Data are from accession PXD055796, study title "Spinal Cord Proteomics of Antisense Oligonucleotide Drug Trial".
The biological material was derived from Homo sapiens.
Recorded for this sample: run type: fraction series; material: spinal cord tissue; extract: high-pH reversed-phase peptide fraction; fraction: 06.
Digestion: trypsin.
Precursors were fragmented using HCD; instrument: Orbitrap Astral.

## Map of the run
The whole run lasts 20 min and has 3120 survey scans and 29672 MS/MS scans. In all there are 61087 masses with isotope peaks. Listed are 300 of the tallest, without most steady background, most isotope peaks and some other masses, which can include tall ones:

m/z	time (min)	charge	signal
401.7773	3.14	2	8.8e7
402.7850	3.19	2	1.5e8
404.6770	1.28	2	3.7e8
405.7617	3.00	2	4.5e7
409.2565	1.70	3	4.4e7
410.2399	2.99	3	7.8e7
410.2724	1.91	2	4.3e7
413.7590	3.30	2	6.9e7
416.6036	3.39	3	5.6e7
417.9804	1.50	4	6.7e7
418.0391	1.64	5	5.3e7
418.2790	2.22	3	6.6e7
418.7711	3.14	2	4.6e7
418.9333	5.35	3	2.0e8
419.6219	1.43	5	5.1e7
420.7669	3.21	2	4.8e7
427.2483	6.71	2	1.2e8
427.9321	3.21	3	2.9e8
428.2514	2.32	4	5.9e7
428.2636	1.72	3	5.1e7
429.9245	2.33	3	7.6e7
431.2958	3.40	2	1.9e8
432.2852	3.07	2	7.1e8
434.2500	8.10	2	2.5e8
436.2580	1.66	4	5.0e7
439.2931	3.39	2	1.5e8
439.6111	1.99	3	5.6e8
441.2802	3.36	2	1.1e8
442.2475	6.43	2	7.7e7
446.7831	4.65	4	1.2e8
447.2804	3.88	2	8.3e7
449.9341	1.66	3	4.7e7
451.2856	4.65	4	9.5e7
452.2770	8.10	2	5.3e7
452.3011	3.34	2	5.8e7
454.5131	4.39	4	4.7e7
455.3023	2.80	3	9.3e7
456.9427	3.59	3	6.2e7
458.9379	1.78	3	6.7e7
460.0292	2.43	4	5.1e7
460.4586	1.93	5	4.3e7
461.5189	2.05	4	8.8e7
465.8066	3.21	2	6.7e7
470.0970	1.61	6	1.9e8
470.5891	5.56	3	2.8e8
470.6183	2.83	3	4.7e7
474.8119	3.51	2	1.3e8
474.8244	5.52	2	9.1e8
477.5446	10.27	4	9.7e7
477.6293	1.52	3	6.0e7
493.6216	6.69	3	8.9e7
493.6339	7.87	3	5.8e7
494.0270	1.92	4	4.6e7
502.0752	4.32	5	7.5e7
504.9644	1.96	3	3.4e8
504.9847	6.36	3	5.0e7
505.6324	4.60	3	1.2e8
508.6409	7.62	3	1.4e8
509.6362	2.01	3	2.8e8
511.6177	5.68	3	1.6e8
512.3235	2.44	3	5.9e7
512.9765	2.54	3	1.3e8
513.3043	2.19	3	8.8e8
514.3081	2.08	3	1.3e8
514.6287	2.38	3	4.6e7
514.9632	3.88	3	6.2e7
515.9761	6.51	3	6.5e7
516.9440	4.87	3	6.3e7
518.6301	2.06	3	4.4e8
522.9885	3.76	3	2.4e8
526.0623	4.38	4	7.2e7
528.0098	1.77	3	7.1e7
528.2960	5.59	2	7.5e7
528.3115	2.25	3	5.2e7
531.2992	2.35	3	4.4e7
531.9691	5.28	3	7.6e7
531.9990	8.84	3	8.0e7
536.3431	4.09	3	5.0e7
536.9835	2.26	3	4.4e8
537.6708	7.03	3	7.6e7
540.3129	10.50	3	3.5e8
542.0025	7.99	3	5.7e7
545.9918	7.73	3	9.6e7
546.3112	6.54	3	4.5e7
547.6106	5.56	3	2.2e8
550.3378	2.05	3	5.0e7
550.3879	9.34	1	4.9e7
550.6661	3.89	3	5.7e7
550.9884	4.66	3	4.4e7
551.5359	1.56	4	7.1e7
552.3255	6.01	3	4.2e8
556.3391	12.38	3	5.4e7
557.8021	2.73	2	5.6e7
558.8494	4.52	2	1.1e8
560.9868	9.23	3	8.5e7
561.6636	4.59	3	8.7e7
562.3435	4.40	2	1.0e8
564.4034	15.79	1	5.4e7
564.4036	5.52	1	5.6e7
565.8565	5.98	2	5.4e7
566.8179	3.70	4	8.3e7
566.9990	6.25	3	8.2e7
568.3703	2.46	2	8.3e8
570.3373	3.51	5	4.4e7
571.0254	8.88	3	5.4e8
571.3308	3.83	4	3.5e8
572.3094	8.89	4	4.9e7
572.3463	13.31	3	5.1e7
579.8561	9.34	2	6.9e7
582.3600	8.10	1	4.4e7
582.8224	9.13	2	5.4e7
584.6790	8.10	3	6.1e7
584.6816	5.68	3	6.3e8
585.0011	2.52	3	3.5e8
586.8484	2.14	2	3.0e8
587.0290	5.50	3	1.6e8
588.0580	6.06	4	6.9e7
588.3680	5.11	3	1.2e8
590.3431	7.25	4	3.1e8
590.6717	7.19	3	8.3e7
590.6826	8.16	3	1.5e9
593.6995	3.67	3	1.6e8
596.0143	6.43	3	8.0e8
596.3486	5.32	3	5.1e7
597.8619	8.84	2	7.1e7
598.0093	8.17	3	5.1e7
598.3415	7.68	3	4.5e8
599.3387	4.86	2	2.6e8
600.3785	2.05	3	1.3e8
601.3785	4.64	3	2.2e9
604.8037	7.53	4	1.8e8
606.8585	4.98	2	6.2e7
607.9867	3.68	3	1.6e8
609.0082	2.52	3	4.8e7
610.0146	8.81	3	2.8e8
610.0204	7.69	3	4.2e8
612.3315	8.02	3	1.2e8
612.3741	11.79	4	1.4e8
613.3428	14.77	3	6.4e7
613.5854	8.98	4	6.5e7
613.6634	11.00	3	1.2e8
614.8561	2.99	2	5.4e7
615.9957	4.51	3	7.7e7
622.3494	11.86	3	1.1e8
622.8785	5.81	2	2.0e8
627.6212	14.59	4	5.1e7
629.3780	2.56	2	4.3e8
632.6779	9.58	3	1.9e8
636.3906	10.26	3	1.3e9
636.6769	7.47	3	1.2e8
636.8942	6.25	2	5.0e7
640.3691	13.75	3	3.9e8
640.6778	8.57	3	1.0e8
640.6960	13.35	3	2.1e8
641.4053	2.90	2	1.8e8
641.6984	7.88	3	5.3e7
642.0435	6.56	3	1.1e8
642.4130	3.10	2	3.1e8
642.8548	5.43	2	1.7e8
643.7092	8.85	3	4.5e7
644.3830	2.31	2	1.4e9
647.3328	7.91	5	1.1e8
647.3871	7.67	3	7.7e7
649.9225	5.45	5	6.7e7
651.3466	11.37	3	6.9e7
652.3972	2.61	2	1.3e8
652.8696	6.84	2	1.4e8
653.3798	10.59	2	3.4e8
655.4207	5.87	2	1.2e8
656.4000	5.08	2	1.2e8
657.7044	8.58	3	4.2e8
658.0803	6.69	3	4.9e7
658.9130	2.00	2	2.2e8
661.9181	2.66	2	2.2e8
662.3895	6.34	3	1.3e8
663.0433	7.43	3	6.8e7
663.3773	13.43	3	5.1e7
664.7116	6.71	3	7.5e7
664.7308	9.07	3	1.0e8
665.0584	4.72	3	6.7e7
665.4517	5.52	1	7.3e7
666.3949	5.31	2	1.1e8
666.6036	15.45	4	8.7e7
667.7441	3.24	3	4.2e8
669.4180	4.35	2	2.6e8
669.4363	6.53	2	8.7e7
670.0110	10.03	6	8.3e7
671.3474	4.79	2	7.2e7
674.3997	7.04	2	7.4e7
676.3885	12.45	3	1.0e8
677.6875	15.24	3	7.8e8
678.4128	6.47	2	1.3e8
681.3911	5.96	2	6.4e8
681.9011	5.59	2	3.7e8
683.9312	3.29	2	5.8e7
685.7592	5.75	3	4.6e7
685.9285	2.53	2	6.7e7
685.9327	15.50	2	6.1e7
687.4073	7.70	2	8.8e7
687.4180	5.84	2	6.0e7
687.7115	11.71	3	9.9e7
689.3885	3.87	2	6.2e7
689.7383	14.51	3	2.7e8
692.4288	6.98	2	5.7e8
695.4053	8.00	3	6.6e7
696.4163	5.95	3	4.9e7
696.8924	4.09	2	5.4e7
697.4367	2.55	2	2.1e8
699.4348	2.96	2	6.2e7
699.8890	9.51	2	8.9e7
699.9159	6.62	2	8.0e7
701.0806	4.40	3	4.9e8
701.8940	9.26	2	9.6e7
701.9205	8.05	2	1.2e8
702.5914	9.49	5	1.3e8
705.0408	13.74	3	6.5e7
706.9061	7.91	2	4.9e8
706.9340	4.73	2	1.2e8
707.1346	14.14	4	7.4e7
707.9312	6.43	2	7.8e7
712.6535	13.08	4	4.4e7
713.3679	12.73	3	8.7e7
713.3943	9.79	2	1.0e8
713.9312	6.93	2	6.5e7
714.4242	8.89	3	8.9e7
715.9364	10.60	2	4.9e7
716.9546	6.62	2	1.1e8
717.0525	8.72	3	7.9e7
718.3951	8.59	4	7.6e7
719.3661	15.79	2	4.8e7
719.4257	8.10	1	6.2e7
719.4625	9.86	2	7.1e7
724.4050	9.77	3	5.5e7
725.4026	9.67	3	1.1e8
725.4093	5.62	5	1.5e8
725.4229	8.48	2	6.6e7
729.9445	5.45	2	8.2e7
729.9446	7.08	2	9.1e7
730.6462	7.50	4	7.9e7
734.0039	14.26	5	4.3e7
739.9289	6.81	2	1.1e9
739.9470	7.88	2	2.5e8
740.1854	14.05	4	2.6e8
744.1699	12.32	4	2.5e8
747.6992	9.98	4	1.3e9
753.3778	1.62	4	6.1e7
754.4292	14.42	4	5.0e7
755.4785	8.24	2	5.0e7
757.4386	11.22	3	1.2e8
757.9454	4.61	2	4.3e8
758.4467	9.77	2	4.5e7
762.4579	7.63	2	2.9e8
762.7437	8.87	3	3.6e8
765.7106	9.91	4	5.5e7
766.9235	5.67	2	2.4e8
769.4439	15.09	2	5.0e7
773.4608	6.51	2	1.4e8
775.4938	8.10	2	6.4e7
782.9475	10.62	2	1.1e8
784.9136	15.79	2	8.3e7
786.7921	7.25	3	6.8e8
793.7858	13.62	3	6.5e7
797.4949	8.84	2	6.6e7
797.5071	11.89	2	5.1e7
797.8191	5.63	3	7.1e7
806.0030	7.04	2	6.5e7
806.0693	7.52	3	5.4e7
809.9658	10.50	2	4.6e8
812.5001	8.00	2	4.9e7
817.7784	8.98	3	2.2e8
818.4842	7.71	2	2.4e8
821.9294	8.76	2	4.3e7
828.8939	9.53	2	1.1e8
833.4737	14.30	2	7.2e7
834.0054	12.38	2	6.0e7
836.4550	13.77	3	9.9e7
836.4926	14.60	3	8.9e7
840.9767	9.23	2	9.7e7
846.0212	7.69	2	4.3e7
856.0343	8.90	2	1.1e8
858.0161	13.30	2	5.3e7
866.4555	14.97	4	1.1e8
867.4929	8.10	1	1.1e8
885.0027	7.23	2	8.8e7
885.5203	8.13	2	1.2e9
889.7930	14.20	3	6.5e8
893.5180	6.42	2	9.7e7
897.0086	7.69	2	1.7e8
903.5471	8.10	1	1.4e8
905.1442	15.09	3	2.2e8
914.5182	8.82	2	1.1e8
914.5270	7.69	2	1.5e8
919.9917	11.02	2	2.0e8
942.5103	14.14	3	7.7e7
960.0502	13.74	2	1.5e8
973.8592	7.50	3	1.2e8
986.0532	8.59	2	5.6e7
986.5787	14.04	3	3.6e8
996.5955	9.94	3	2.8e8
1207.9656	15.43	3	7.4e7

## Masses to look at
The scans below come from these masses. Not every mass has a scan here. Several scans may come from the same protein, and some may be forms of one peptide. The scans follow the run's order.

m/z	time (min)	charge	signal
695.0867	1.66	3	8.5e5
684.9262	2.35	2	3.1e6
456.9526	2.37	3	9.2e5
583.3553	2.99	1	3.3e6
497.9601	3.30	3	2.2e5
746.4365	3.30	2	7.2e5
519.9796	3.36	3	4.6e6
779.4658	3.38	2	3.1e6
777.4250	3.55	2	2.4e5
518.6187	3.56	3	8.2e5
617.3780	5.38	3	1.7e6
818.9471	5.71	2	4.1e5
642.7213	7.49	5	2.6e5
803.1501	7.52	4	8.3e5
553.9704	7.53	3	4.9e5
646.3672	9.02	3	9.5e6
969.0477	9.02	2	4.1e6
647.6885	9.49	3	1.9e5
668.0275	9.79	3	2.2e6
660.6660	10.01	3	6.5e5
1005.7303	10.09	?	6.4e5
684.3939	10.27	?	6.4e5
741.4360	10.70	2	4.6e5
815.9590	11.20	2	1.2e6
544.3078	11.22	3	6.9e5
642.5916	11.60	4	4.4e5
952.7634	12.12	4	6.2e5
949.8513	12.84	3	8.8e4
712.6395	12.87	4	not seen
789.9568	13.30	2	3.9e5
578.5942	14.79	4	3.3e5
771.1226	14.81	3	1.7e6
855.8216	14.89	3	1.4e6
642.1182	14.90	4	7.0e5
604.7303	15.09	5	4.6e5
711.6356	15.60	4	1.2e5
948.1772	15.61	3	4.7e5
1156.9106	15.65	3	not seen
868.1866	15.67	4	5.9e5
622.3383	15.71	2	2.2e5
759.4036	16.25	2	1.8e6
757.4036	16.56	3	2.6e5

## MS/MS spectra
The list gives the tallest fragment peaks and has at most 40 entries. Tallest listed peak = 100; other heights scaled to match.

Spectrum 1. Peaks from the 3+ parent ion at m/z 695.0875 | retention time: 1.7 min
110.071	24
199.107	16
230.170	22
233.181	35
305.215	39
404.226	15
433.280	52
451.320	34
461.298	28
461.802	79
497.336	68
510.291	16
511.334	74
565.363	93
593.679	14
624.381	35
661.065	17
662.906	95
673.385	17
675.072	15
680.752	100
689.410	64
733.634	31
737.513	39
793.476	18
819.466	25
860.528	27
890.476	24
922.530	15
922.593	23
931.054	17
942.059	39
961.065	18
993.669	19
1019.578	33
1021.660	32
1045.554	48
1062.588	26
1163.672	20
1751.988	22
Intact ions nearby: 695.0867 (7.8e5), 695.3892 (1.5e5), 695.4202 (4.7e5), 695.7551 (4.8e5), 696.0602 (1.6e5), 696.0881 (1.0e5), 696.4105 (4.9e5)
Match: (tmtpro)-K(tmtpro)QGVPEN(deam)RNK(tmtpro) (0.85); (tmtpro)-K(tmtpro)QGVPENRN(deam)K(tmtpro) (0.05)
From: Plasma membrane calcium-transporting ATPase 4 (ATP2B4, P23634)
Interpreted peaks (top candidate): intact tag at 305.215; y1 at 451.320; b3(2+) at 461.802; b4(2+) at 511.334; y2 at 565.363; b6(2+) at 624.381; b7-NH3(2+) at 673.385; precursor-NH3(3+) at 689.410; b1 at 737.513; y4-NH3 at 819.466; b3 at 922.593; a4 at 993.669; b4 at 1021.660; y6-NH3 at 1045.554; y6 at 1062.588

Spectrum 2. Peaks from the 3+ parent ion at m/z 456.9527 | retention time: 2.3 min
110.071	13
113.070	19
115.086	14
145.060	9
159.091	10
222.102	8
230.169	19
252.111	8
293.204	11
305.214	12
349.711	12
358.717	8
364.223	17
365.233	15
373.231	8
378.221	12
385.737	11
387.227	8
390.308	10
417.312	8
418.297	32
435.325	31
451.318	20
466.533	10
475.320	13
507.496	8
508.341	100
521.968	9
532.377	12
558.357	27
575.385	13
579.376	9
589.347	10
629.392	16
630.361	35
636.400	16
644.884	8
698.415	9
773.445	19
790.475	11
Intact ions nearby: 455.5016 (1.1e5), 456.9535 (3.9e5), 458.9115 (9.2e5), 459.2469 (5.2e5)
Match: (tmtpro)-LR(cit)ASGAGK(tmtpro) (0.90)
From: ATP-dependent 6-phosphofructokinase, liver type (PFKL, P17858)
Interpreted peaks: int. SG at 145.060; intact tag at 305.214; b4-NH3(2+) at 358.717; b5-NH3(2+) at 387.227; a1 at 390.308; b1 at 418.297; y1 at 451.318; y2 at 508.341; b2-NH3 at 558.357; b2 at 575.385; y3 at 579.376; b3-NH3 at 629.392; y4 at 636.400; b5-NH3 at 773.445; b5 at 790.475

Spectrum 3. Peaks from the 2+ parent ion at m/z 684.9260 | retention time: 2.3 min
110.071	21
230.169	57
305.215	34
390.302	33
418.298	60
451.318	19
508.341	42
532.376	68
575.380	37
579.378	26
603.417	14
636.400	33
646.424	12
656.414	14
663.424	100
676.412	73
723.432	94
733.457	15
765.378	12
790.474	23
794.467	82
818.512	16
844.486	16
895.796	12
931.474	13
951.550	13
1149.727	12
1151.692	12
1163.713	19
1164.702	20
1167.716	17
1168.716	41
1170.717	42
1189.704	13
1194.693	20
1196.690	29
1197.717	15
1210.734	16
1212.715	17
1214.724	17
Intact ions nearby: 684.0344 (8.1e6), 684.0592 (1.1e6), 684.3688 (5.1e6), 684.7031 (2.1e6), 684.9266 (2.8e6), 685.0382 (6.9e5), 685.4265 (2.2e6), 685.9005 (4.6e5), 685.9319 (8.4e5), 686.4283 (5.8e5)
Same neutral mass as scan 2, in a different charge state and at about the same time. Shared peaks include scan 2's b1, b2, b5, y1, y2, y3 and y4.
Match: (tmtpro)-LR(cit)ASGAGK(tmtpro) (0.90)
From: ATP-dependent 6-phosphofructokinase, liver type (PFKL, P17858)
Interpreted peaks: intact tag at 305.215; a1 at 390.302; b1 at 418.298; y1 at 451.318; y2 at 508.341; b2 at 575.380; y3 at 579.378; y4 at 636.400; b3 at 646.424; precursor-NH3(2+) at 676.412; y5 at 723.432; b4 at 733.457; b5 at 790.474; y6 at 794.467; b6-NH3 at 844.486; y7 at 951.550

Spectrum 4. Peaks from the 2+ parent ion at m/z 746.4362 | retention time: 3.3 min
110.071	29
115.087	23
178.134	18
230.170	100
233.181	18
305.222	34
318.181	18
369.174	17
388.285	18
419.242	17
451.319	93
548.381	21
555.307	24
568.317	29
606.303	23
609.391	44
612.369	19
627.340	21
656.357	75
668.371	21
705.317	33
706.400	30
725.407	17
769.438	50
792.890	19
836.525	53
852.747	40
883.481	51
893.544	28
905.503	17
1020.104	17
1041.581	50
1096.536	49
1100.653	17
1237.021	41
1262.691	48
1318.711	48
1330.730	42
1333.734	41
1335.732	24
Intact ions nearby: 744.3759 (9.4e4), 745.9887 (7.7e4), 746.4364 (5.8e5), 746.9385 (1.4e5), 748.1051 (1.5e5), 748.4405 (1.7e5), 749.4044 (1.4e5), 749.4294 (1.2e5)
Match: (tmtpro)-SYTLNGTK(tmtpro) (0.98)
From: Glutaryl-CoA dehydrogenase, mitochondrial (GCDH, Q92947)
Interpreted peaks: y1 at 451.319; b2 at 555.307; y3 at 609.391; b3 at 656.357; y4-NH3 at 706.400; b4 at 769.438; y5 at 836.525; b5 at 883.481

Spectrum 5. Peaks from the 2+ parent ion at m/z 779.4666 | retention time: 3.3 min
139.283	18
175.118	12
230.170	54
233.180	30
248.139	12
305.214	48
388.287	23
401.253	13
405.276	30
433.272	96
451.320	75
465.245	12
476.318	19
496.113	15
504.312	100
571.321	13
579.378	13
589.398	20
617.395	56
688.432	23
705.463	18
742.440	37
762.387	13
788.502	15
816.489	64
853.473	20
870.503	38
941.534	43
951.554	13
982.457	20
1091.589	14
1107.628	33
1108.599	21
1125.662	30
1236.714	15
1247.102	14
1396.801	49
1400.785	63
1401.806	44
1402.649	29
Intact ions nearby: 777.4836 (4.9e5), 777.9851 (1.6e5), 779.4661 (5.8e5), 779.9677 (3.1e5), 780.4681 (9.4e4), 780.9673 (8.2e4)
Match: (tmtpro)-QALAQYQK(tmtpro) (0.99)
From: Complement C3 (C3, P01024)
Interpreted peaks: intact tag at 305.214; a1 at 405.276; b1 at 433.272; y1 at 451.320; a2 at 476.318; b2 at 504.312; y2 at 579.378; a3 at 589.398; b3 at 617.395; b4 at 688.432; y3 at 742.440; b5 at 816.489; y4-NH3 at 853.473; y4 at 870.503; y5 at 941.534; y7 at 1125.662

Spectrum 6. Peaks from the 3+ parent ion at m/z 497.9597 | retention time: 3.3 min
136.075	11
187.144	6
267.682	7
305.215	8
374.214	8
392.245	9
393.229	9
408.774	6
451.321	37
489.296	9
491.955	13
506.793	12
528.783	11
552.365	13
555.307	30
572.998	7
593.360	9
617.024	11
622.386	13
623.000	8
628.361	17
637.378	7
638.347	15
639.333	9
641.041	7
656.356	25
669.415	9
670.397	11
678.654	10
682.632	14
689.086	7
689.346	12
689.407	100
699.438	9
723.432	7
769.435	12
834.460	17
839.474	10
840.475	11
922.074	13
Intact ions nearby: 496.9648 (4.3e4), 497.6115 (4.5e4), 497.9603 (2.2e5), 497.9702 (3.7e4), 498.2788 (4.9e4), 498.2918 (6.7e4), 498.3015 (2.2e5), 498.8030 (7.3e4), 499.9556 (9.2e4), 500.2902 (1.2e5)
The same neutral mass as scan 4, in a different charge state and at about the same time. Recurring here: scan 4's b2, b3, b4 and y1.
Match: (tmtpro)-SYTLNGTK(tmtpro) (0.99)
From: Glutaryl-CoA dehydrogenase, mitochondrial (GCDH, Q92947)
Interpreted peaks: imm(Y) at 136.075; y2-H2O(2+) at 267.682; intact tag at 305.215; b1 at 392.245; y1 at 451.321; precursor-H2O(3+) at 491.955; y2 at 552.365; b2 at 555.307; a3 at 628.361; b3-H2O at 638.347; b3 at 656.356; y4 at 723.432; b4 at 769.435

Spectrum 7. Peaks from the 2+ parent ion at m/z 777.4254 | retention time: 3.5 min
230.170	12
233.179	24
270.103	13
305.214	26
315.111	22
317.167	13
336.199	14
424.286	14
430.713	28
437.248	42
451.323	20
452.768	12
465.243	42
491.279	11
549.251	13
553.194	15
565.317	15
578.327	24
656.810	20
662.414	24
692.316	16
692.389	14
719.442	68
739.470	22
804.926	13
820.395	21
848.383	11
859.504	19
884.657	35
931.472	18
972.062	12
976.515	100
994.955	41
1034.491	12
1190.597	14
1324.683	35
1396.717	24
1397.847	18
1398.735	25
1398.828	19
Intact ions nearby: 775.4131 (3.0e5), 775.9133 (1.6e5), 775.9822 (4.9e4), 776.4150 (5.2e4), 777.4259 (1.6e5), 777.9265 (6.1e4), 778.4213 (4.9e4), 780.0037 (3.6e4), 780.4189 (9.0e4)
Match: (tmtpro)-C(cam)LPC(cam)GPGGK(tmtpro) (0.99)
From: Oxytocin-neurophysin 1 (OXT, P01178) (or a close relative)
Interpreted peaks: intact tag at 305.214; int. PC(cam)G at 315.111; a1 at 437.248; y1 at 451.323; b1 at 465.243; b2 at 578.327; y4 at 662.414; y5 at 719.442; y7 at 976.515

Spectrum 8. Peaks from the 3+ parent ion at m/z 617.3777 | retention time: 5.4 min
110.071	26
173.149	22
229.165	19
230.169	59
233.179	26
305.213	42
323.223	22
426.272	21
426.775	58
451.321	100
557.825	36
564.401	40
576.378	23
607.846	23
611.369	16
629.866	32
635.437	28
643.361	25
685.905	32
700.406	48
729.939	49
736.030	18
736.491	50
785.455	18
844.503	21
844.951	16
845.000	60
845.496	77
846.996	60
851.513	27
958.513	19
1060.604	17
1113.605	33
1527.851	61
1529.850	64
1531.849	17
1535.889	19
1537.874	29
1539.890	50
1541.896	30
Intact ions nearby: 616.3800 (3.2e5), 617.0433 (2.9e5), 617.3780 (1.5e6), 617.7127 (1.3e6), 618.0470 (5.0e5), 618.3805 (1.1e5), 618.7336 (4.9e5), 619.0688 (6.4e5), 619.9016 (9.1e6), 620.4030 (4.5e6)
Match: (tmtpro)-K(tmtpro)DFDTALK(tmtpro) (0.99)
From: Stress-induced-phosphoprotein 1 (STIP1, P31948)
Interpreted peaks: intact tag at 305.213; b2(2+) at 426.775; y1 at 451.321; b4(2+) at 557.825; y2 at 564.401; precursor-H2O(3+) at 611.369; y3 at 635.437; b7(2+) at 700.406; y4 at 736.491; y5 at 851.513; y7 at 1113.605

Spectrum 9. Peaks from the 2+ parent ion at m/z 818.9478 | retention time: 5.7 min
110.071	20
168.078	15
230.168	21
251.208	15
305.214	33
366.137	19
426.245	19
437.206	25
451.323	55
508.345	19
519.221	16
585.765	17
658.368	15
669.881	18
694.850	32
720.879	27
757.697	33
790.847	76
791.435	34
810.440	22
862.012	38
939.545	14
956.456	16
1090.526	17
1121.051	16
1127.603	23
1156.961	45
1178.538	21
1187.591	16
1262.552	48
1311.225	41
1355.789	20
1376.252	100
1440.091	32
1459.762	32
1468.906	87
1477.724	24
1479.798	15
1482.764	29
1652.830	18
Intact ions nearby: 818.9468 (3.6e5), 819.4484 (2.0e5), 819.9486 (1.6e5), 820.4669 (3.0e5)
Match: (tmtpro)-FSC(cam)LGTTDK(tmtpro) (0.60); something else (0.40)
From: Protein ILRUN (ILRUN, Q9H6K1), if the peptide is right
Interpreted peaks: intact tag at 305.214; y1 at 451.323; precursor-NH3(2+) at 810.440

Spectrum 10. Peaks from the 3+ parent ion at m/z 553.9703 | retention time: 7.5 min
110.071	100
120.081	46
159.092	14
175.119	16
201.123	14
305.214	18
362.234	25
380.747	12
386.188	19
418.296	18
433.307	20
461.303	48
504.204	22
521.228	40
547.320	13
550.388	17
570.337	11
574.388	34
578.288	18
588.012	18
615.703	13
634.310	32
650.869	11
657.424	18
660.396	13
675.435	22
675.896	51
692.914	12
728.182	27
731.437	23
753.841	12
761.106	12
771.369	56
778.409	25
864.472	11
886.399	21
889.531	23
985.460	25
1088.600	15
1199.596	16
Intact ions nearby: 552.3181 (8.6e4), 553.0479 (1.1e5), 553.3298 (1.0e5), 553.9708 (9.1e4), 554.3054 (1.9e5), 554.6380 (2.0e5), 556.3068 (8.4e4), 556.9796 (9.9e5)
Match: (tmtpro)-GVLTVDHLC(cam)WR (0.99)
From: Bridge-like lipid transfer protein family member 2 (BLTP2, Q14667)
Interpreted peaks: imm(H) at 110.071; imm(W) at 159.092; y1 at 175.119; int. TV at 201.123; intact tag at 305.214; b1 at 362.234; y5(2+) at 386.188; a2 at 433.307; b2 at 461.303; y3-NH3 at 504.204; y3 at 521.228; b8(2+) at 570.337; b3 at 574.388; y4 at 634.310; b4-H2O at 657.424; b4 at 675.435; y5 at 771.369; y6 at 886.399; b6 at 889.531; y7 at 985.460; y9 at 1199.596

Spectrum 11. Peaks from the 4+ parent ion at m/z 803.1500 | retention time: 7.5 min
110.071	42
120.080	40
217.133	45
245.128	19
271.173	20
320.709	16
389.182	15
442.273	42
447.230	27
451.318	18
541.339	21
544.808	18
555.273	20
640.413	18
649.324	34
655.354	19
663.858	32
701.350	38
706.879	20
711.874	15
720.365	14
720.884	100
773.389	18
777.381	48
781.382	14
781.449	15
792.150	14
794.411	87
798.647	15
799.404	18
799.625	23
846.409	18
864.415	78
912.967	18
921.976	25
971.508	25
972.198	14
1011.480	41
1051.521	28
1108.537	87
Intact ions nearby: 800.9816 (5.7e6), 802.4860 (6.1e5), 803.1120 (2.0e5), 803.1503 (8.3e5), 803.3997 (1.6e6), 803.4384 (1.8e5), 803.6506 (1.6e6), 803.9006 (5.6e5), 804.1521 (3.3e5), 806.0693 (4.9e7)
Match: (tmtpro)-HVVFTAETHNFPTGVC(cam)PFSGATTGTGGR (0.99)
From: Phosphoribosylformylglycinamidine synthase (PFAS, O15067)
Interpreted peaks: imm(H) at 110.071; imm(F) at 120.080; int. FP-CO at 217.133; int. FP at 245.128; b2(2+) at 271.173; b3(2+) at 320.709; int. PFSG at 389.182; b1 at 442.273; y5 at 447.230; b2 at 541.339; b7(2+) at 544.808; b3 at 640.413; y7 at 649.324; b9(2+) at 663.858; b16(3+) at 701.350; b10-H2O(2+) at 711.874; y8 at 720.365; b10(2+) at 720.884; y9 at 777.381; b11(2+) at 794.411; precursor-H2O(4+) at 798.647; y10-H2O at 846.409; y10 at 864.415; b14-H2O(2+) at 912.967; b14(2+) at 921.976; b15(2+) at 971.508; y11 at 1011.480; b16(2+) at 1051.521; y12 at 1108.537

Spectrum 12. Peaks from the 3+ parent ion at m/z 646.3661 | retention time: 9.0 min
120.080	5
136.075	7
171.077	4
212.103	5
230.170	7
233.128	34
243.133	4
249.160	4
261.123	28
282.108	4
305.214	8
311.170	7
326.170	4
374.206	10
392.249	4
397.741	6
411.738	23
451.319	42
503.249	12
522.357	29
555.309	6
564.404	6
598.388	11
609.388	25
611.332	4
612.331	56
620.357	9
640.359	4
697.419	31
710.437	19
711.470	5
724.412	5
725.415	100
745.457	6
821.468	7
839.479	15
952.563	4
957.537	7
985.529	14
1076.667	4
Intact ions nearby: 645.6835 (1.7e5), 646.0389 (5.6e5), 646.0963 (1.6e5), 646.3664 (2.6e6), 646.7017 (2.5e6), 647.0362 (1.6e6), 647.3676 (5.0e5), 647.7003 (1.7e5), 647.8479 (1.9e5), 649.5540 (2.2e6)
Match: (tmtpro)-SYGIPYIETSAK(tmtpro) (0.99)
From: GTPase HRas (HRAS, P01112)
Interpreted peaks: imm(Y) at 136.075; int. PY-CO at 233.128; int. IE at 243.133; int. PY at 261.123; intact tag at 305.214; int. IPY at 374.206; b1 at 392.249; y1 at 451.319; int. PYIE at 503.249; y2 at 522.357; b2 at 555.309; y3 at 609.388; b3 at 612.331; precursor-H2O(3+) at 640.359; a4 at 697.419; y4 at 710.437; b4 at 725.415; y5-H2O at 821.468; y5 at 839.479; y6 at 952.563; a6 at 957.537; b6 at 985.529

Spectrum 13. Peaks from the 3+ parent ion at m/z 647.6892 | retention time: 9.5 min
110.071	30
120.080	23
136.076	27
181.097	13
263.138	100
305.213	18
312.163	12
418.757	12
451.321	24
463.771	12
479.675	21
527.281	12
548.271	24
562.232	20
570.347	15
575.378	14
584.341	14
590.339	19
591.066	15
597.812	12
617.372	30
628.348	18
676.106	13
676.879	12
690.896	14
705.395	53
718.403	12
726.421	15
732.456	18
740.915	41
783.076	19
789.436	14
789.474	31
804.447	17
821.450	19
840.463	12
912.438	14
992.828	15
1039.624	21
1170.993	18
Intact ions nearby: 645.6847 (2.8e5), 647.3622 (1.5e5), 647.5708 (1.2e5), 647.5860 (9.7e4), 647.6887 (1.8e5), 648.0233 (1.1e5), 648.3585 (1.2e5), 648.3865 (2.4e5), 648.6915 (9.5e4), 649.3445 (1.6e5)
Match: (tmtpro)-TNVLGHLQQGGAPTPF (0.99)
From: ATP-dependent 6-phosphofructokinase, liver type (PFKL, P17858)
Interpreted peaks: imm(H) at 110.071; imm(F) at 120.080; y2 at 263.138; intact tag at 305.213; b6(2+) at 463.771; b8(2+) at 584.341; b10(2+) at 676.879; b11(2+) at 705.395; b4 at 732.456; b12(2+) at 740.915; b13(2+) at 789.436; b5 at 789.474; b7 at 1039.624

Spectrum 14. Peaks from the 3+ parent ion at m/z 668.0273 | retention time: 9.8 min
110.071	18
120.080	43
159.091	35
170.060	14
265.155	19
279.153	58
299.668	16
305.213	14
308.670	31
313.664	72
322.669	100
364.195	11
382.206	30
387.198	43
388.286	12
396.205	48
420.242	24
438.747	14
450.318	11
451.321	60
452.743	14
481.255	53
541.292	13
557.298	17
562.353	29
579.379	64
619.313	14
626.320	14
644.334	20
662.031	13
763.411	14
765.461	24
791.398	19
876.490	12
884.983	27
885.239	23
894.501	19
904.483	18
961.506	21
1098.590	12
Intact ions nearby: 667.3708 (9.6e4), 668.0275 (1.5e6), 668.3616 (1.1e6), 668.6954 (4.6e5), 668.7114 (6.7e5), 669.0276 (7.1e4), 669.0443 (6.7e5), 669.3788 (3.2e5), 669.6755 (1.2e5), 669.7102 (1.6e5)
Match: (tmtpro)-DHSFLGFEWQK(tmtpro) (0.99)
From: Src kinase-associated phosphoprotein 2 (SKAP2, O75563)
Interpreted peaks: imm(H) at 110.071; imm(F) at 120.080; imm(W) at 159.091; b2(2+) at 279.153; intact tag at 305.213; b3-H2O(2+) at 313.664; b3(2+) at 322.669; b4-H2O(2+) at 387.198; b4(2+) at 396.205; b1 at 420.242; y4-H2O(2+) at 438.747; y1 at 451.321; b5(2+) at 452.743; b6(2+) at 481.255; y6-NH3(2+) at 541.292; b2 at 557.298; y2-NH3 at 562.353; y2 at 579.379; b8(2+) at 619.313; b3-H2O at 626.320; b3 at 644.334; precursor-H2O(3+) at 662.031; y3 at 765.461; b4 at 791.398; y4-H2O at 876.490; y4 at 894.501; b5 at 904.483; b6 at 961.506; y6 at 1098.590

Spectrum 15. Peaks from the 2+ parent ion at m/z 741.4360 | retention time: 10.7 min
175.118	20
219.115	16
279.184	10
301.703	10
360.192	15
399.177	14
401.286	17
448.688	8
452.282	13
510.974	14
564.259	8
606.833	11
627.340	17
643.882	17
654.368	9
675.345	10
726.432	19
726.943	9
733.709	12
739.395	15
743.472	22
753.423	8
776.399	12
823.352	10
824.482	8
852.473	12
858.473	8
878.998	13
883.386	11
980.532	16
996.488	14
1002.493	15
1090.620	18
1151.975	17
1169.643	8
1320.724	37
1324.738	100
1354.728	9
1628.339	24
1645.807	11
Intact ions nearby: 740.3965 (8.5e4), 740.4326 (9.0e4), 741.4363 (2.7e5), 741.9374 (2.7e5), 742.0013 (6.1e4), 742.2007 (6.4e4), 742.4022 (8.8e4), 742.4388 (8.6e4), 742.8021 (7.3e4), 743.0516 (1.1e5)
Match: (tmtpro)-SAFELQTILR (0.99)
From: Calpain-2 catalytic subunit (CAPN2, P17655)
Interpreted peaks: y1 at 175.118; y3 at 401.286; b4 at 739.395; y6 at 743.472; a5 at 824.482; b5 at 852.473; b6 at 980.532; y9 at 1090.620

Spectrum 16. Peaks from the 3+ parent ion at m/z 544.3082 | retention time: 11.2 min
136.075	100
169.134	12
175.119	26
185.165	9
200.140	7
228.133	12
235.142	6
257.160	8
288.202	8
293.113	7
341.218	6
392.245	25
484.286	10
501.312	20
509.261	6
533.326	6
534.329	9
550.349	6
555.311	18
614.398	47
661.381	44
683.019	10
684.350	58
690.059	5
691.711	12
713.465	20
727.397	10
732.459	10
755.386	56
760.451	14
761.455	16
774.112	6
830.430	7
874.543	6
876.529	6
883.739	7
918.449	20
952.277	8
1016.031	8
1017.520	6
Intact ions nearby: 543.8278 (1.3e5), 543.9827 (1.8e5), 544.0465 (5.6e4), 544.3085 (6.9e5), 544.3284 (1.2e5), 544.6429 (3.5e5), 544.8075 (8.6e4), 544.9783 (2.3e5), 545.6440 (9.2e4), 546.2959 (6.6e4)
Match: (tmtpro)-SYEAYVLNIVR (0.99)
From: Sodium/potassium-transporting ATPase subunit beta-1 (ATP1B1, P05026)
Interpreted peaks: imm(Y) at 136.075; y1 at 175.119; int. LN-CO at 200.140; int. LN at 228.133; y2-NH3 at 257.160; int. YE at 293.113; int. LNI at 341.218; b1 at 392.245; y4-NH3 at 484.286; y4 at 501.312; b2 at 555.311; y5 at 614.398; b3 at 684.350; y6 at 713.465; a4 at 727.397; b4 at 755.386; y7 at 876.529; b5 at 918.449; b6 at 1017.520

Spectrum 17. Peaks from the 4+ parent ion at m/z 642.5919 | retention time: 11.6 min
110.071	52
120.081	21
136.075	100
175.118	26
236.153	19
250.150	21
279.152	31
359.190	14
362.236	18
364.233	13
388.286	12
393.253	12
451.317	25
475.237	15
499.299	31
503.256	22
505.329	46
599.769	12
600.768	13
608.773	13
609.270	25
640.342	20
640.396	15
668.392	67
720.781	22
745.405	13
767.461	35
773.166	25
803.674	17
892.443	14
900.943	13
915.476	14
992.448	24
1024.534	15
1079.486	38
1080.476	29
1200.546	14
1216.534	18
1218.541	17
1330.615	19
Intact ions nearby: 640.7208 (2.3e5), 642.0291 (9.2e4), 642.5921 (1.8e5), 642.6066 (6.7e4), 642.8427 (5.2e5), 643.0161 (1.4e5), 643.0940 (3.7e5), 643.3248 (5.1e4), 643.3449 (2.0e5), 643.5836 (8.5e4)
Match: (tmtpro)-SLYVSATVILHSGSDMVQAER (0.90)
From: Complement C3 (C3, P01024)
Interpreted peaks: imm(H) at 110.071; imm(Y) at 136.075; y1 at 175.118; int. VSAT at 359.190; int. ILH at 364.233; y4 at 503.256; b2 at 505.329; y11-H2O(2+) at 599.769; y11(2+) at 608.773; a3 at 640.396; b3 at 668.392; b4 at 767.461; y17-NH3(2+) at 892.443; y17(2+) at 900.943; y9 at 992.448; y10 at 1079.486; y11 at 1216.534

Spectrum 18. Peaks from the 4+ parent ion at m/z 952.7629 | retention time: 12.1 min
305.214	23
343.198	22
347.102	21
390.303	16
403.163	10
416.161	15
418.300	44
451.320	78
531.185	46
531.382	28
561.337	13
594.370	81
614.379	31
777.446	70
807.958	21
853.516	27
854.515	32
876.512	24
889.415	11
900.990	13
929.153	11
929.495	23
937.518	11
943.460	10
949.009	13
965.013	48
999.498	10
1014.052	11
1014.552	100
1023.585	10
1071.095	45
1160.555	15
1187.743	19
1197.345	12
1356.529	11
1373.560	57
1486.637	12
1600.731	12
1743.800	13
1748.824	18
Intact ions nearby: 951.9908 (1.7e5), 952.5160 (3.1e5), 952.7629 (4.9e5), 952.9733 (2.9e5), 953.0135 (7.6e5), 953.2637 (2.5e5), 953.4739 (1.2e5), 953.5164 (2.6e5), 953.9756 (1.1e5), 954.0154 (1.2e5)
Match: unidentified

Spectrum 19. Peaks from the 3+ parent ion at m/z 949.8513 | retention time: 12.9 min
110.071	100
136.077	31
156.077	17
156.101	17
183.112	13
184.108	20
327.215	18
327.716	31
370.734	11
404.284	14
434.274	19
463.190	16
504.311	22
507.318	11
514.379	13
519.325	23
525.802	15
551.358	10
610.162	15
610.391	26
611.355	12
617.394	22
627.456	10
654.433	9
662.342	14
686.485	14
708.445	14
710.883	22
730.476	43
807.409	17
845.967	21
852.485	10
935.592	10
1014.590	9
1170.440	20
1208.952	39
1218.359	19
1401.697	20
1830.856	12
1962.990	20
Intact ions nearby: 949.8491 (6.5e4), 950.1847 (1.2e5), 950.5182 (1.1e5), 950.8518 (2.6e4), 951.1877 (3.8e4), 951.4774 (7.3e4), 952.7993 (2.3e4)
Match: (tmtpro)-AAGIIHLGATSC(cam)YVGDNTDLIILR (0.90)
From: Adenylosuccinate lyase (ADSL, P30566)
Interpreted peaks: imm(H) at 110.071; imm(Y) at 136.077; b6(2+) at 434.274; b3 at 504.311; b8(2+) at 519.325; b4 at 617.394; y5 at 627.456; b5 at 730.476; y18-H2O at 1962.990

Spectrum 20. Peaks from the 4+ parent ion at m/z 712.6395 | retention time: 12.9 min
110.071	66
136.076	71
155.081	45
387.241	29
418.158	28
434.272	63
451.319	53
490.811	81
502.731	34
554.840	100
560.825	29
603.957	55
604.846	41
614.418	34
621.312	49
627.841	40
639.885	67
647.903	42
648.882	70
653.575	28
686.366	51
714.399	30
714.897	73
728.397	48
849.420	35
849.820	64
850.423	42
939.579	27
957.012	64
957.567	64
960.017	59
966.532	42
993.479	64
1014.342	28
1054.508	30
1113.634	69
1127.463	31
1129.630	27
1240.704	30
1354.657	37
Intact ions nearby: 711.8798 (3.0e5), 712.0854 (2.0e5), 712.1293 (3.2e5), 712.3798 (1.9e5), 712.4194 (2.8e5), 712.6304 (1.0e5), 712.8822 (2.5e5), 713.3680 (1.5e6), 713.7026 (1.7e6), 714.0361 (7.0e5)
Match: (tmtpro)-AAGIIHLGATSC(cam)YVGDNTDLIILR (0.90)
From: Adenylosuccinate lyase (ADSL, P30566)
Interpreted peaks: imm(H) at 110.071; imm(Y) at 136.076; b6(2+) at 434.272; b7(2+) at 490.811; b9(2+) at 554.840; b11-H2O(2+) at 639.885; b11(2+) at 648.882; y8 at 957.567; y10 at 1129.630

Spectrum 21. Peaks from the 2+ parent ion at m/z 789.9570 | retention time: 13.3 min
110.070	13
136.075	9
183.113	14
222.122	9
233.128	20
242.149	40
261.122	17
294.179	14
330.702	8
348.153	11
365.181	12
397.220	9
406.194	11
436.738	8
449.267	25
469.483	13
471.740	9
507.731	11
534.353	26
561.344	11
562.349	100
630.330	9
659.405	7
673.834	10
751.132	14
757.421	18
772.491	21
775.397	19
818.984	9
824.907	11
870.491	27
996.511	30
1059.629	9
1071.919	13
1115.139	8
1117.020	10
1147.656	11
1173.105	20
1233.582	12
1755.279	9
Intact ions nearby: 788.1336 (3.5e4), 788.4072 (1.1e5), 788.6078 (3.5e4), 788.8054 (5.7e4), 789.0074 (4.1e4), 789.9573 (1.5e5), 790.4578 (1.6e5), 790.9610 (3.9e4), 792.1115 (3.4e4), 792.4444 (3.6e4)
Match: (tmtpro)-SGIPIVTSPYQI (0.70); something else (0.30)
From: Complement C3 (C3, P01024), if the peptide is right
Interpreted peaks: imm(Y) at 136.075; y2-H2O at 242.149; int. SPY at 348.153; y3-NH3 at 406.194; b2 at 449.267; a3 at 534.353; b3 at 562.349; b4 at 659.405; b5 at 772.491; b8 at 1059.629

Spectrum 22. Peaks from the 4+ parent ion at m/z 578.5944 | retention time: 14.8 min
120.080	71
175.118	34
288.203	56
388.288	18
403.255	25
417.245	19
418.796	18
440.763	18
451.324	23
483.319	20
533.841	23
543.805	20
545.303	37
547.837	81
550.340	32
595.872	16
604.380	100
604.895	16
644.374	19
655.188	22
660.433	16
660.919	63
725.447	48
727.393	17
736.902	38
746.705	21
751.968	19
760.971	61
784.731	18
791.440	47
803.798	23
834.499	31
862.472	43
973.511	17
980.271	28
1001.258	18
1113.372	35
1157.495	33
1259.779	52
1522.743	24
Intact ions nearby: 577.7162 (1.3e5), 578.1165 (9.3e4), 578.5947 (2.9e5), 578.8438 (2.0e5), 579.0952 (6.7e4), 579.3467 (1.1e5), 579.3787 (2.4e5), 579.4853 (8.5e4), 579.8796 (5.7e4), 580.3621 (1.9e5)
Match: (tmtpro)-VK(tmtpro)EEIIEAFVQELR (0.99)
From: Vasodilator-stimulated phosphoprotein (VASP, P50552)
Interpreted peaks: imm(F) at 120.080; y1 at 175.118; y2 at 288.203; y3 at 417.245; b2(2+) at 418.796; b3(2+) at 483.319; y9-H2O(2+) at 543.805; y4 at 545.303; b4(2+) at 547.837; b5-NH3(2+) at 595.872; b5(2+) at 604.380; y5 at 644.374; b6(2+) at 660.919; b7(2+) at 725.447; b8-H2O(2+) at 751.968; b8(2+) at 760.971; y6 at 791.440; b9(2+) at 834.499; y7 at 862.472; y8-H2O at 973.511

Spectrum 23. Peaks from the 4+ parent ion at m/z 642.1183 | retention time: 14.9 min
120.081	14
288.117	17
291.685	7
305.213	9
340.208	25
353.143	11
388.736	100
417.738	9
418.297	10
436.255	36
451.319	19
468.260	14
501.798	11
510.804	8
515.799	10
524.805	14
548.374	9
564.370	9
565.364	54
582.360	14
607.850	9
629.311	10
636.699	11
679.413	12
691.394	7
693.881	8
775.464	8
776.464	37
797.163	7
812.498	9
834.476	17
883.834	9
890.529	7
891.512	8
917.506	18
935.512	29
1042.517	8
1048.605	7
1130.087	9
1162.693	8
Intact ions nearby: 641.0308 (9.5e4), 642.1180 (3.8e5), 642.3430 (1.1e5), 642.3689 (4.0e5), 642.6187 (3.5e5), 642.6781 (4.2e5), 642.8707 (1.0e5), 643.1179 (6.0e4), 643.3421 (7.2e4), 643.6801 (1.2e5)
Match: (tmtpro)-IFPGDTILETGEVIPPMK(tmtpro) (0.99)
From: NADH dehydrogenase [ubiquinone] 1 beta subcomplex subunit 6 (NDUFB6, O95139)
Interpreted peaks: imm(F) at 120.081; int. ETG at 288.117; y2(2+) at 291.685; intact tag at 305.213; y3(2+) at 340.208; y4(2+) at 388.736; b1 at 418.297; y1 at 451.319; b2 at 565.364; y2 at 582.360; y3 at 679.413; y10-H2O(2+) at 693.881; y4 at 776.464; b5 at 834.476; b6-H2O at 917.506; b6 at 935.512; b7 at 1048.605

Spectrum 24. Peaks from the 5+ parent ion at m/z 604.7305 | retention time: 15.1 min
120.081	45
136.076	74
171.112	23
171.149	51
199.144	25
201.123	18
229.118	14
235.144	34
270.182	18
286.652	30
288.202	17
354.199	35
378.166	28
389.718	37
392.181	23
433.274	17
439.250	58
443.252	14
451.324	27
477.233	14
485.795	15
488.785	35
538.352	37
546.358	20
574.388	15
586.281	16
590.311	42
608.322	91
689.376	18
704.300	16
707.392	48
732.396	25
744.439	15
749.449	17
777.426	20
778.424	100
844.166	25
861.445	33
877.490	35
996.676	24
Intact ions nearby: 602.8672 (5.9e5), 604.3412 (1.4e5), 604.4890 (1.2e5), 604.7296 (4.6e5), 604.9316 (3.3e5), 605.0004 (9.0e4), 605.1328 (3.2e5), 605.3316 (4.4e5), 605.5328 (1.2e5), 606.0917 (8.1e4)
Match: (tmtpro)-DSTVAVVVYDIT(-h2o)NLNSFQQTSK(tmtpro) (0.15); (tmtpro)-DSTVAVVVYDITNLNS(-h2o)FQQTSK(tmtpro) (0.10); (tmtpro)-DSTVAVVVYDITNLNSFQQT(-h2o)SK(tmtpro) (0.10); (tmtpro)-DSTVAVVVYD(-h2o)ITNLNSFQQTSK(tmtpro) (0.05); something else (0.60)
The peaks do not settle the modification site.
From: Ras-related protein Rab-6B (RAB6B, Q9NRW1), if the peptide is right
Interpreted peaks (top candidate): imm(F) at 120.081; imm(Y) at 136.076; int. VA at 171.112; int. VV-CO at 171.149; int. VV at 199.144; int. TV at 201.123; int. DI at 229.118; int. VAV at 270.182; int. VYD at 378.166; int. YDI at 392.181; y5-H2O(2+) at 439.250; y1 at 451.324; int. VVYD at 477.233; y2 at 538.352; b3-H2O at 590.311; b3 at 608.322; b4-H2O at 689.376; b4 at 707.392; y4-H2O at 749.449; y11(2+) at 777.426; b5 at 778.424; b6 at 877.490

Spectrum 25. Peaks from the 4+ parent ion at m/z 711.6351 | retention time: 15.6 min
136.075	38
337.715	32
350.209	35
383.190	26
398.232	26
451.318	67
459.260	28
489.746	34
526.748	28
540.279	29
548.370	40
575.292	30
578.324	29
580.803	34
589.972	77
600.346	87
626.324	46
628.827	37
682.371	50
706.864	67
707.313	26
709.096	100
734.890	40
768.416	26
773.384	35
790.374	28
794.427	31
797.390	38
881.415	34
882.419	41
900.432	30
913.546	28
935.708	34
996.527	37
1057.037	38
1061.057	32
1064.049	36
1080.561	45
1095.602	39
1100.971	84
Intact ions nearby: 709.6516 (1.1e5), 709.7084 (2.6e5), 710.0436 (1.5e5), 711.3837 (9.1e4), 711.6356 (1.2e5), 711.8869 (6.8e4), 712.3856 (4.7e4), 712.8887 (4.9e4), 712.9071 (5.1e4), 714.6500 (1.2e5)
Match: (tmtpro)-TEFLSNYLTNVDDITLVPGTLGR with an M+1 precursor (0.60); something else (0.40)
From: Autotaxin (ENPP2, Q13822), if the peptide is right
Interpreted peaks: imm(Y) at 136.075; y7(2+) at 350.209; y8-NH3(2+) at 398.232; y6 at 600.346; b3 at 682.371; y9 at 913.546; b6 at 996.527

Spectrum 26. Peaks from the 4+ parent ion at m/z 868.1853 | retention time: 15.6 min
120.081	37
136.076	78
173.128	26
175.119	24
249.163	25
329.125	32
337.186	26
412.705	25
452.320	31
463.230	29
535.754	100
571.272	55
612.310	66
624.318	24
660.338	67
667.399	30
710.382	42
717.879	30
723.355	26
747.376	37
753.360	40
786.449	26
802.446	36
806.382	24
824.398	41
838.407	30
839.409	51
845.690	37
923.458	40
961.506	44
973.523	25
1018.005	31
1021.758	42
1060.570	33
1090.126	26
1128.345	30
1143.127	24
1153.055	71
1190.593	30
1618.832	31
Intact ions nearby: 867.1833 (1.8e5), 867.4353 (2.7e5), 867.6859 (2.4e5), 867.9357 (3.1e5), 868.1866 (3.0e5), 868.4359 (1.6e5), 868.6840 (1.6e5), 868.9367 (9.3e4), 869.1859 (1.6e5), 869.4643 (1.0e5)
Match: (tmtpro)-MGMEAVM(ox)ALLEATPDTPAC(cam)VVTLSGNQSVR with an M+1 precursor (0.90)
From: ATP-dependent 6-phosphofructokinase, liver type (PFKL, P17858)
Interpreted peaks: y1 at 175.119; int. PAC(cam) at 329.125; b3 at 624.318; y6 at 660.338; y7 at 747.376; b4 at 753.360; b5-H2O at 806.382; b5 at 824.398; b6 at 923.458; y9 at 961.506; y10 at 1060.570

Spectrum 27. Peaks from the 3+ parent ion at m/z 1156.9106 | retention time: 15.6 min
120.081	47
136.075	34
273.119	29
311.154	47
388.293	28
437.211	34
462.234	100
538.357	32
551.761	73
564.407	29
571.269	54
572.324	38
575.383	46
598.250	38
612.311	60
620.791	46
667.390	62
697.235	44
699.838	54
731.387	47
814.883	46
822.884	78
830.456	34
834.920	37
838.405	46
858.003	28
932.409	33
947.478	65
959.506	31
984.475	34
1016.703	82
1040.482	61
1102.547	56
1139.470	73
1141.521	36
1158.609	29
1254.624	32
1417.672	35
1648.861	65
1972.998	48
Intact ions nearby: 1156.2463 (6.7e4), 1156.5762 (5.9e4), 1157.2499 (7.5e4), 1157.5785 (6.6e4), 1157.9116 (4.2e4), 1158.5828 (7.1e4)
Match: (tmtpro)-MGMEAVM(ox)ALLEATPDTPAC(cam)VVTLSGNQSVR (0.40); (tmtpro)-M(ox)GMEAVMALLEATPDTPAC(cam)VVTLSGNQSVR (0.10); (tmtpro)-MGM(ox)EAVMALLEATPDTPAC(cam)VVTLSGNQSVR (0.05); something else (0.45)
The peaks do not settle the modification site.
From: ATP-dependent 6-phosphofructokinase, liver type (PFKL, P17858), if the peptide is right
Interpreted peaks (top candidate): b8 at 1141.521; b9 at 1254.624; y19 at 1972.998

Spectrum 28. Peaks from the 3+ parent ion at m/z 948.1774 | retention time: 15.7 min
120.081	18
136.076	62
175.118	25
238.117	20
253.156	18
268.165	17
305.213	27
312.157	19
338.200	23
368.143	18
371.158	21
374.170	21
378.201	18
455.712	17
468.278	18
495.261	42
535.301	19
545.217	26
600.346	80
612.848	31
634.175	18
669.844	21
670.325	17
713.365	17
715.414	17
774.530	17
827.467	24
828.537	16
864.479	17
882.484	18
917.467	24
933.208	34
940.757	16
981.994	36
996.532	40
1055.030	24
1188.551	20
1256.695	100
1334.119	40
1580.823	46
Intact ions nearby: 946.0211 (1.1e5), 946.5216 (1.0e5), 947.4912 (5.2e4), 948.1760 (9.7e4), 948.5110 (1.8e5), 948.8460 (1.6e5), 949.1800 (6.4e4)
Match: (tmtpro)-TEFLSNYLTNVDDITLVPGTLGR (0.90)
From: Autotaxin (ENPP2, Q13822)
Interpreted peaks: imm(F) at 120.081; imm(Y) at 136.076; y1 at 175.118; intact tag at 305.213; int. YLT at 378.201; b2 at 535.301; y6 at 600.346; b5-H2O at 864.479; b5 at 882.484; b6 at 996.532; y12 at 1256.695

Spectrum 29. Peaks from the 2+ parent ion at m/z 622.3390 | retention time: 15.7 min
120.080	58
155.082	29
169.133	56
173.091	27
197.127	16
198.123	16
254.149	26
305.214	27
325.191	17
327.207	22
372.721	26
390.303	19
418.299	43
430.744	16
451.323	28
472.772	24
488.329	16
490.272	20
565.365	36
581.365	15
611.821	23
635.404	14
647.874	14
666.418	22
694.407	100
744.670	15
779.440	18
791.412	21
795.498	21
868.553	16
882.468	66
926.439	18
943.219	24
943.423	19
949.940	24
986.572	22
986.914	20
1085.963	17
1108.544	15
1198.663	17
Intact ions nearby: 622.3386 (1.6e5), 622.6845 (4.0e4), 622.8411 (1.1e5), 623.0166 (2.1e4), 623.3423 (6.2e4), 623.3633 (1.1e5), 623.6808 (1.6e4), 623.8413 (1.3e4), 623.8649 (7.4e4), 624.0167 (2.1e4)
Match: (tmtpro)-IFEMGPVF (0.90)
From: Cytochrome c oxidase subunit 2 (MT-CO2, P00403)
Interpreted peaks: imm(F) at 120.080; int. GPV at 254.149; intact tag at 305.214; a1 at 390.303; b1 at 418.299; b2 at 565.365; a3 at 666.418; b3 at 694.407; b5 at 882.468

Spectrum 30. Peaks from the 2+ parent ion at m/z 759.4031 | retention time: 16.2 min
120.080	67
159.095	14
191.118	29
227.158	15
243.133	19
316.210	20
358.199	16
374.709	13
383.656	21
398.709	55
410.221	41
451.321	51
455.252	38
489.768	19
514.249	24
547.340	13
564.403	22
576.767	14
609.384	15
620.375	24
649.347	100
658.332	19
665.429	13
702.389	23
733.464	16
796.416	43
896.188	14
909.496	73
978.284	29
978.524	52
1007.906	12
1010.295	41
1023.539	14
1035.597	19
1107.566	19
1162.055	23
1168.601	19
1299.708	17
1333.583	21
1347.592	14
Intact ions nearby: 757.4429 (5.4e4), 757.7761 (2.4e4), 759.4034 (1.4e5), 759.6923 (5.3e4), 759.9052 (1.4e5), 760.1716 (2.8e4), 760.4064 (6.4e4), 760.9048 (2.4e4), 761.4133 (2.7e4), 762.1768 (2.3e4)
Match: (tmtpro)-TGEGFLC(cam)VFAI (0.70); something else (0.30)
From: GTPase HRas (HRAS, P01112) (or a close relative), if the peptide is right
Interpreted peaks: imm(F) at 120.080; b4 at 649.347; b5 at 796.416; b6 at 909.496; b8 at 1168.601

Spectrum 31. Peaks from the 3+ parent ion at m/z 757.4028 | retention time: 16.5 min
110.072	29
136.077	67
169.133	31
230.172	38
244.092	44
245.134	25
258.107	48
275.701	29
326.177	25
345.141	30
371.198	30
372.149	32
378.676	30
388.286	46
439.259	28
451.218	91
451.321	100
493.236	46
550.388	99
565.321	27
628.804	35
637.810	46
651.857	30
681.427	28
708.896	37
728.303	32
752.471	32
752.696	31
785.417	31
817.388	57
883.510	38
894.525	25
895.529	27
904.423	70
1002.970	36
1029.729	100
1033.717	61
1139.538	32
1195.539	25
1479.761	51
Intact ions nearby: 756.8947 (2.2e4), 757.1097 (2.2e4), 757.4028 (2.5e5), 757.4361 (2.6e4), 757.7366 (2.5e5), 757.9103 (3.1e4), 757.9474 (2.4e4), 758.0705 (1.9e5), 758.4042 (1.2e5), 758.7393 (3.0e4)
Match: QELPFMATENIIMAMVK(tmtpro) (0.99)
From: Adenylosuccinate lyase (ADSL, P30566)
Interpreted peaks: b2 at 258.107; y2(2+) at 275.701; int. TEN at 345.141; b3 at 371.198; b4-NH3 at 451.218; y1 at 451.321; y2 at 550.388; y3 at 681.427; y4 at 752.471; b7 at 817.388; y5 at 883.510

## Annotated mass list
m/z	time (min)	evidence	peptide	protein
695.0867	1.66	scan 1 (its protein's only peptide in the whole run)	(tmtpro)-K(tmtpro)QGVPEN(deam)RNK(tmtpro)	ATP2B4 (rests on one peptide)
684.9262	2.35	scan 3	(tmtpro)-LR(cit)ASGAGK(tmtpro)	PFKL
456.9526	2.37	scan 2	(tmtpro)-LR(cit)ASGAGK(tmtpro)	PFKL
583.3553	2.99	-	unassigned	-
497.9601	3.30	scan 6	(tmtpro)-SYTLNGTK(tmtpro)	GCDH
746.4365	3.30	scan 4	(tmtpro)-SYTLNGTK(tmtpro)	GCDH
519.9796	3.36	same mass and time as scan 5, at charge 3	(tmtpro)-QALAQYQK(tmtpro)	C3
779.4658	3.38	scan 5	(tmtpro)-QALAQYQK(tmtpro)	C3
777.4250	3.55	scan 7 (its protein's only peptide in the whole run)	(tmtpro)-C(cam)LPC(cam)GPGGK(tmtpro)	OXT (or a close relative) (rests on one peptide)
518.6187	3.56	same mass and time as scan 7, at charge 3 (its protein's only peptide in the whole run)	(tmtpro)-C(cam)LPC(cam)GPGGK(tmtpro)	OXT (or a close relative) (rests on one peptide)
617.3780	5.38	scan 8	(tmtpro)-K(tmtpro)DFDTALK(tmtpro)	STIP1
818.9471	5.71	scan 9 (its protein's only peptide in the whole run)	(tmtpro)-FSC(cam)LGTTDK(tmtpro) (uncertain)	ILRUN, if the peptide is right (rests on one peptide)
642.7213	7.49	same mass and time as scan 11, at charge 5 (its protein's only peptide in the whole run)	(tmtpro)-HVVFTAETHNFPTGVC(cam)PFSGATTGTGGR	PFAS (rests on one peptide)
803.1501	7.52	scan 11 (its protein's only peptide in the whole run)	(tmtpro)-HVVFTAETHNFPTGVC(cam)PFSGATTGTGGR	PFAS (rests on one peptide)
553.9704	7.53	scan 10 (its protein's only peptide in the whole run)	(tmtpro)-GVLTVDHLC(cam)WR	BLTP2 (rests on one peptide)
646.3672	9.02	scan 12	(tmtpro)-SYGIPYIETSAK(tmtpro)	HRAS
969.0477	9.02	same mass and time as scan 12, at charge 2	(tmtpro)-SYGIPYIETSAK(tmtpro)	HRAS
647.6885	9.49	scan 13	(tmtpro)-TNVLGHLQQGGAPTPF	PFKL
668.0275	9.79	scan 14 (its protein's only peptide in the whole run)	(tmtpro)-DHSFLGFEWQK(tmtpro)	SKAP2 (rests on one peptide)
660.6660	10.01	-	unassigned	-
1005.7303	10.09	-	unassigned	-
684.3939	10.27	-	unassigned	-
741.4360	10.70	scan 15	(tmtpro)-SAFELQTILR	CAPN2
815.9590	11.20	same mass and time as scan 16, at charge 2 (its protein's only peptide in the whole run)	(tmtpro)-SYEAYVLNIVR	ATP1B1 (rests on one peptide)
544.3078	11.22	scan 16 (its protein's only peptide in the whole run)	(tmtpro)-SYEAYVLNIVR	ATP1B1 (rests on one peptide)
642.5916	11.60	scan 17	(tmtpro)-SLYVSATVILHSGSDMVQAER	C3
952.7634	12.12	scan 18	unassigned	-
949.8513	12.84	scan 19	(tmtpro)-AAGIIHLGATSC(cam)YVGDNTDLIILR	ADSL
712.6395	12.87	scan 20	(tmtpro)-AAGIIHLGATSC(cam)YVGDNTDLIILR	ADSL
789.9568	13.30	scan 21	(tmtpro)-SGIPIVTSPYQI (uncertain)	C3, if the peptide is right
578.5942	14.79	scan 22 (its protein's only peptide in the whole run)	(tmtpro)-VK(tmtpro)EEIIEAFVQELR	VASP (rests on one peptide)
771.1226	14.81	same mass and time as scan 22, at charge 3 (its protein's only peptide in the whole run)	(tmtpro)-VK(tmtpro)EEIIEAFVQELR	VASP (rests on one peptide)
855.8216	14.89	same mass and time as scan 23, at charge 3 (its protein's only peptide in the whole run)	(tmtpro)-IFPGDTILETGEVIPPMK(tmtpro)	NDUFB6 (rests on one peptide)
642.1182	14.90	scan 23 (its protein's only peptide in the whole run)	(tmtpro)-IFPGDTILETGEVIPPMK(tmtpro)	NDUFB6 (rests on one peptide)
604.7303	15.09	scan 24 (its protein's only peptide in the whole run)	(tmtpro)-DSTVAVVVYDIT(-h2o)NLNSFQQTSK(tmtpro) (only a guess)	RAB6B, if the peptide is right (rests on one peptide)
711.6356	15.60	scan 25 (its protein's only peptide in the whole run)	(tmtpro)-TEFLSNYLTNVDDITLVPGTLGR with an M+1 precursor (uncertain)	ENPP2, if the peptide is right (rests on one peptide)
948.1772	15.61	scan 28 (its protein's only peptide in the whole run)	(tmtpro)-TEFLSNYLTNVDDITLVPGTLGR	ENPP2 (rests on one peptide)
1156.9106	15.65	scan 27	(tmtpro)-MGMEAVM(ox)ALLEATPDTPAC(cam)VVTLSGNQSVR (only a guess)	PFKL, if the peptide is right
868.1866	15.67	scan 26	(tmtpro)-MGMEAVM(ox)ALLEATPDTPAC(cam)VVTLSGNQSVR with an M+1 precursor	PFKL
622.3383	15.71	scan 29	(tmtpro)-IFEMGPVF	MT-CO2
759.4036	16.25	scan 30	(tmtpro)-TGEGFLC(cam)VFAI (uncertain)	HRAS (or a close relative), if the peptide is right
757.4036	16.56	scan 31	QELPFMATENIIMAMVK(tmtpro)	ADSL

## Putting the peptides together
- Scans 2, 3, 13 and 26: 3 peptides of ATP-dependent 6-phosphofructokinase, liver type (PFKL, P17858). These scans cover residues 9-16, 316-345 and 655-670 of its 780 residues. Scan 27 may belong here too.
- Scans 5 and 17: 2 peptides of Complement C3 (C3, P01024). These scans cover residues 323-343 and 1277-1284 of its 1663 residues. Scan 21 may belong here too.
- Scans 19, 20 and 31: 2 peptides of Adenylosuccinate lyase (ADSL, P30566). These scans cover residues 102-125 and 375-391 of its 484 residues.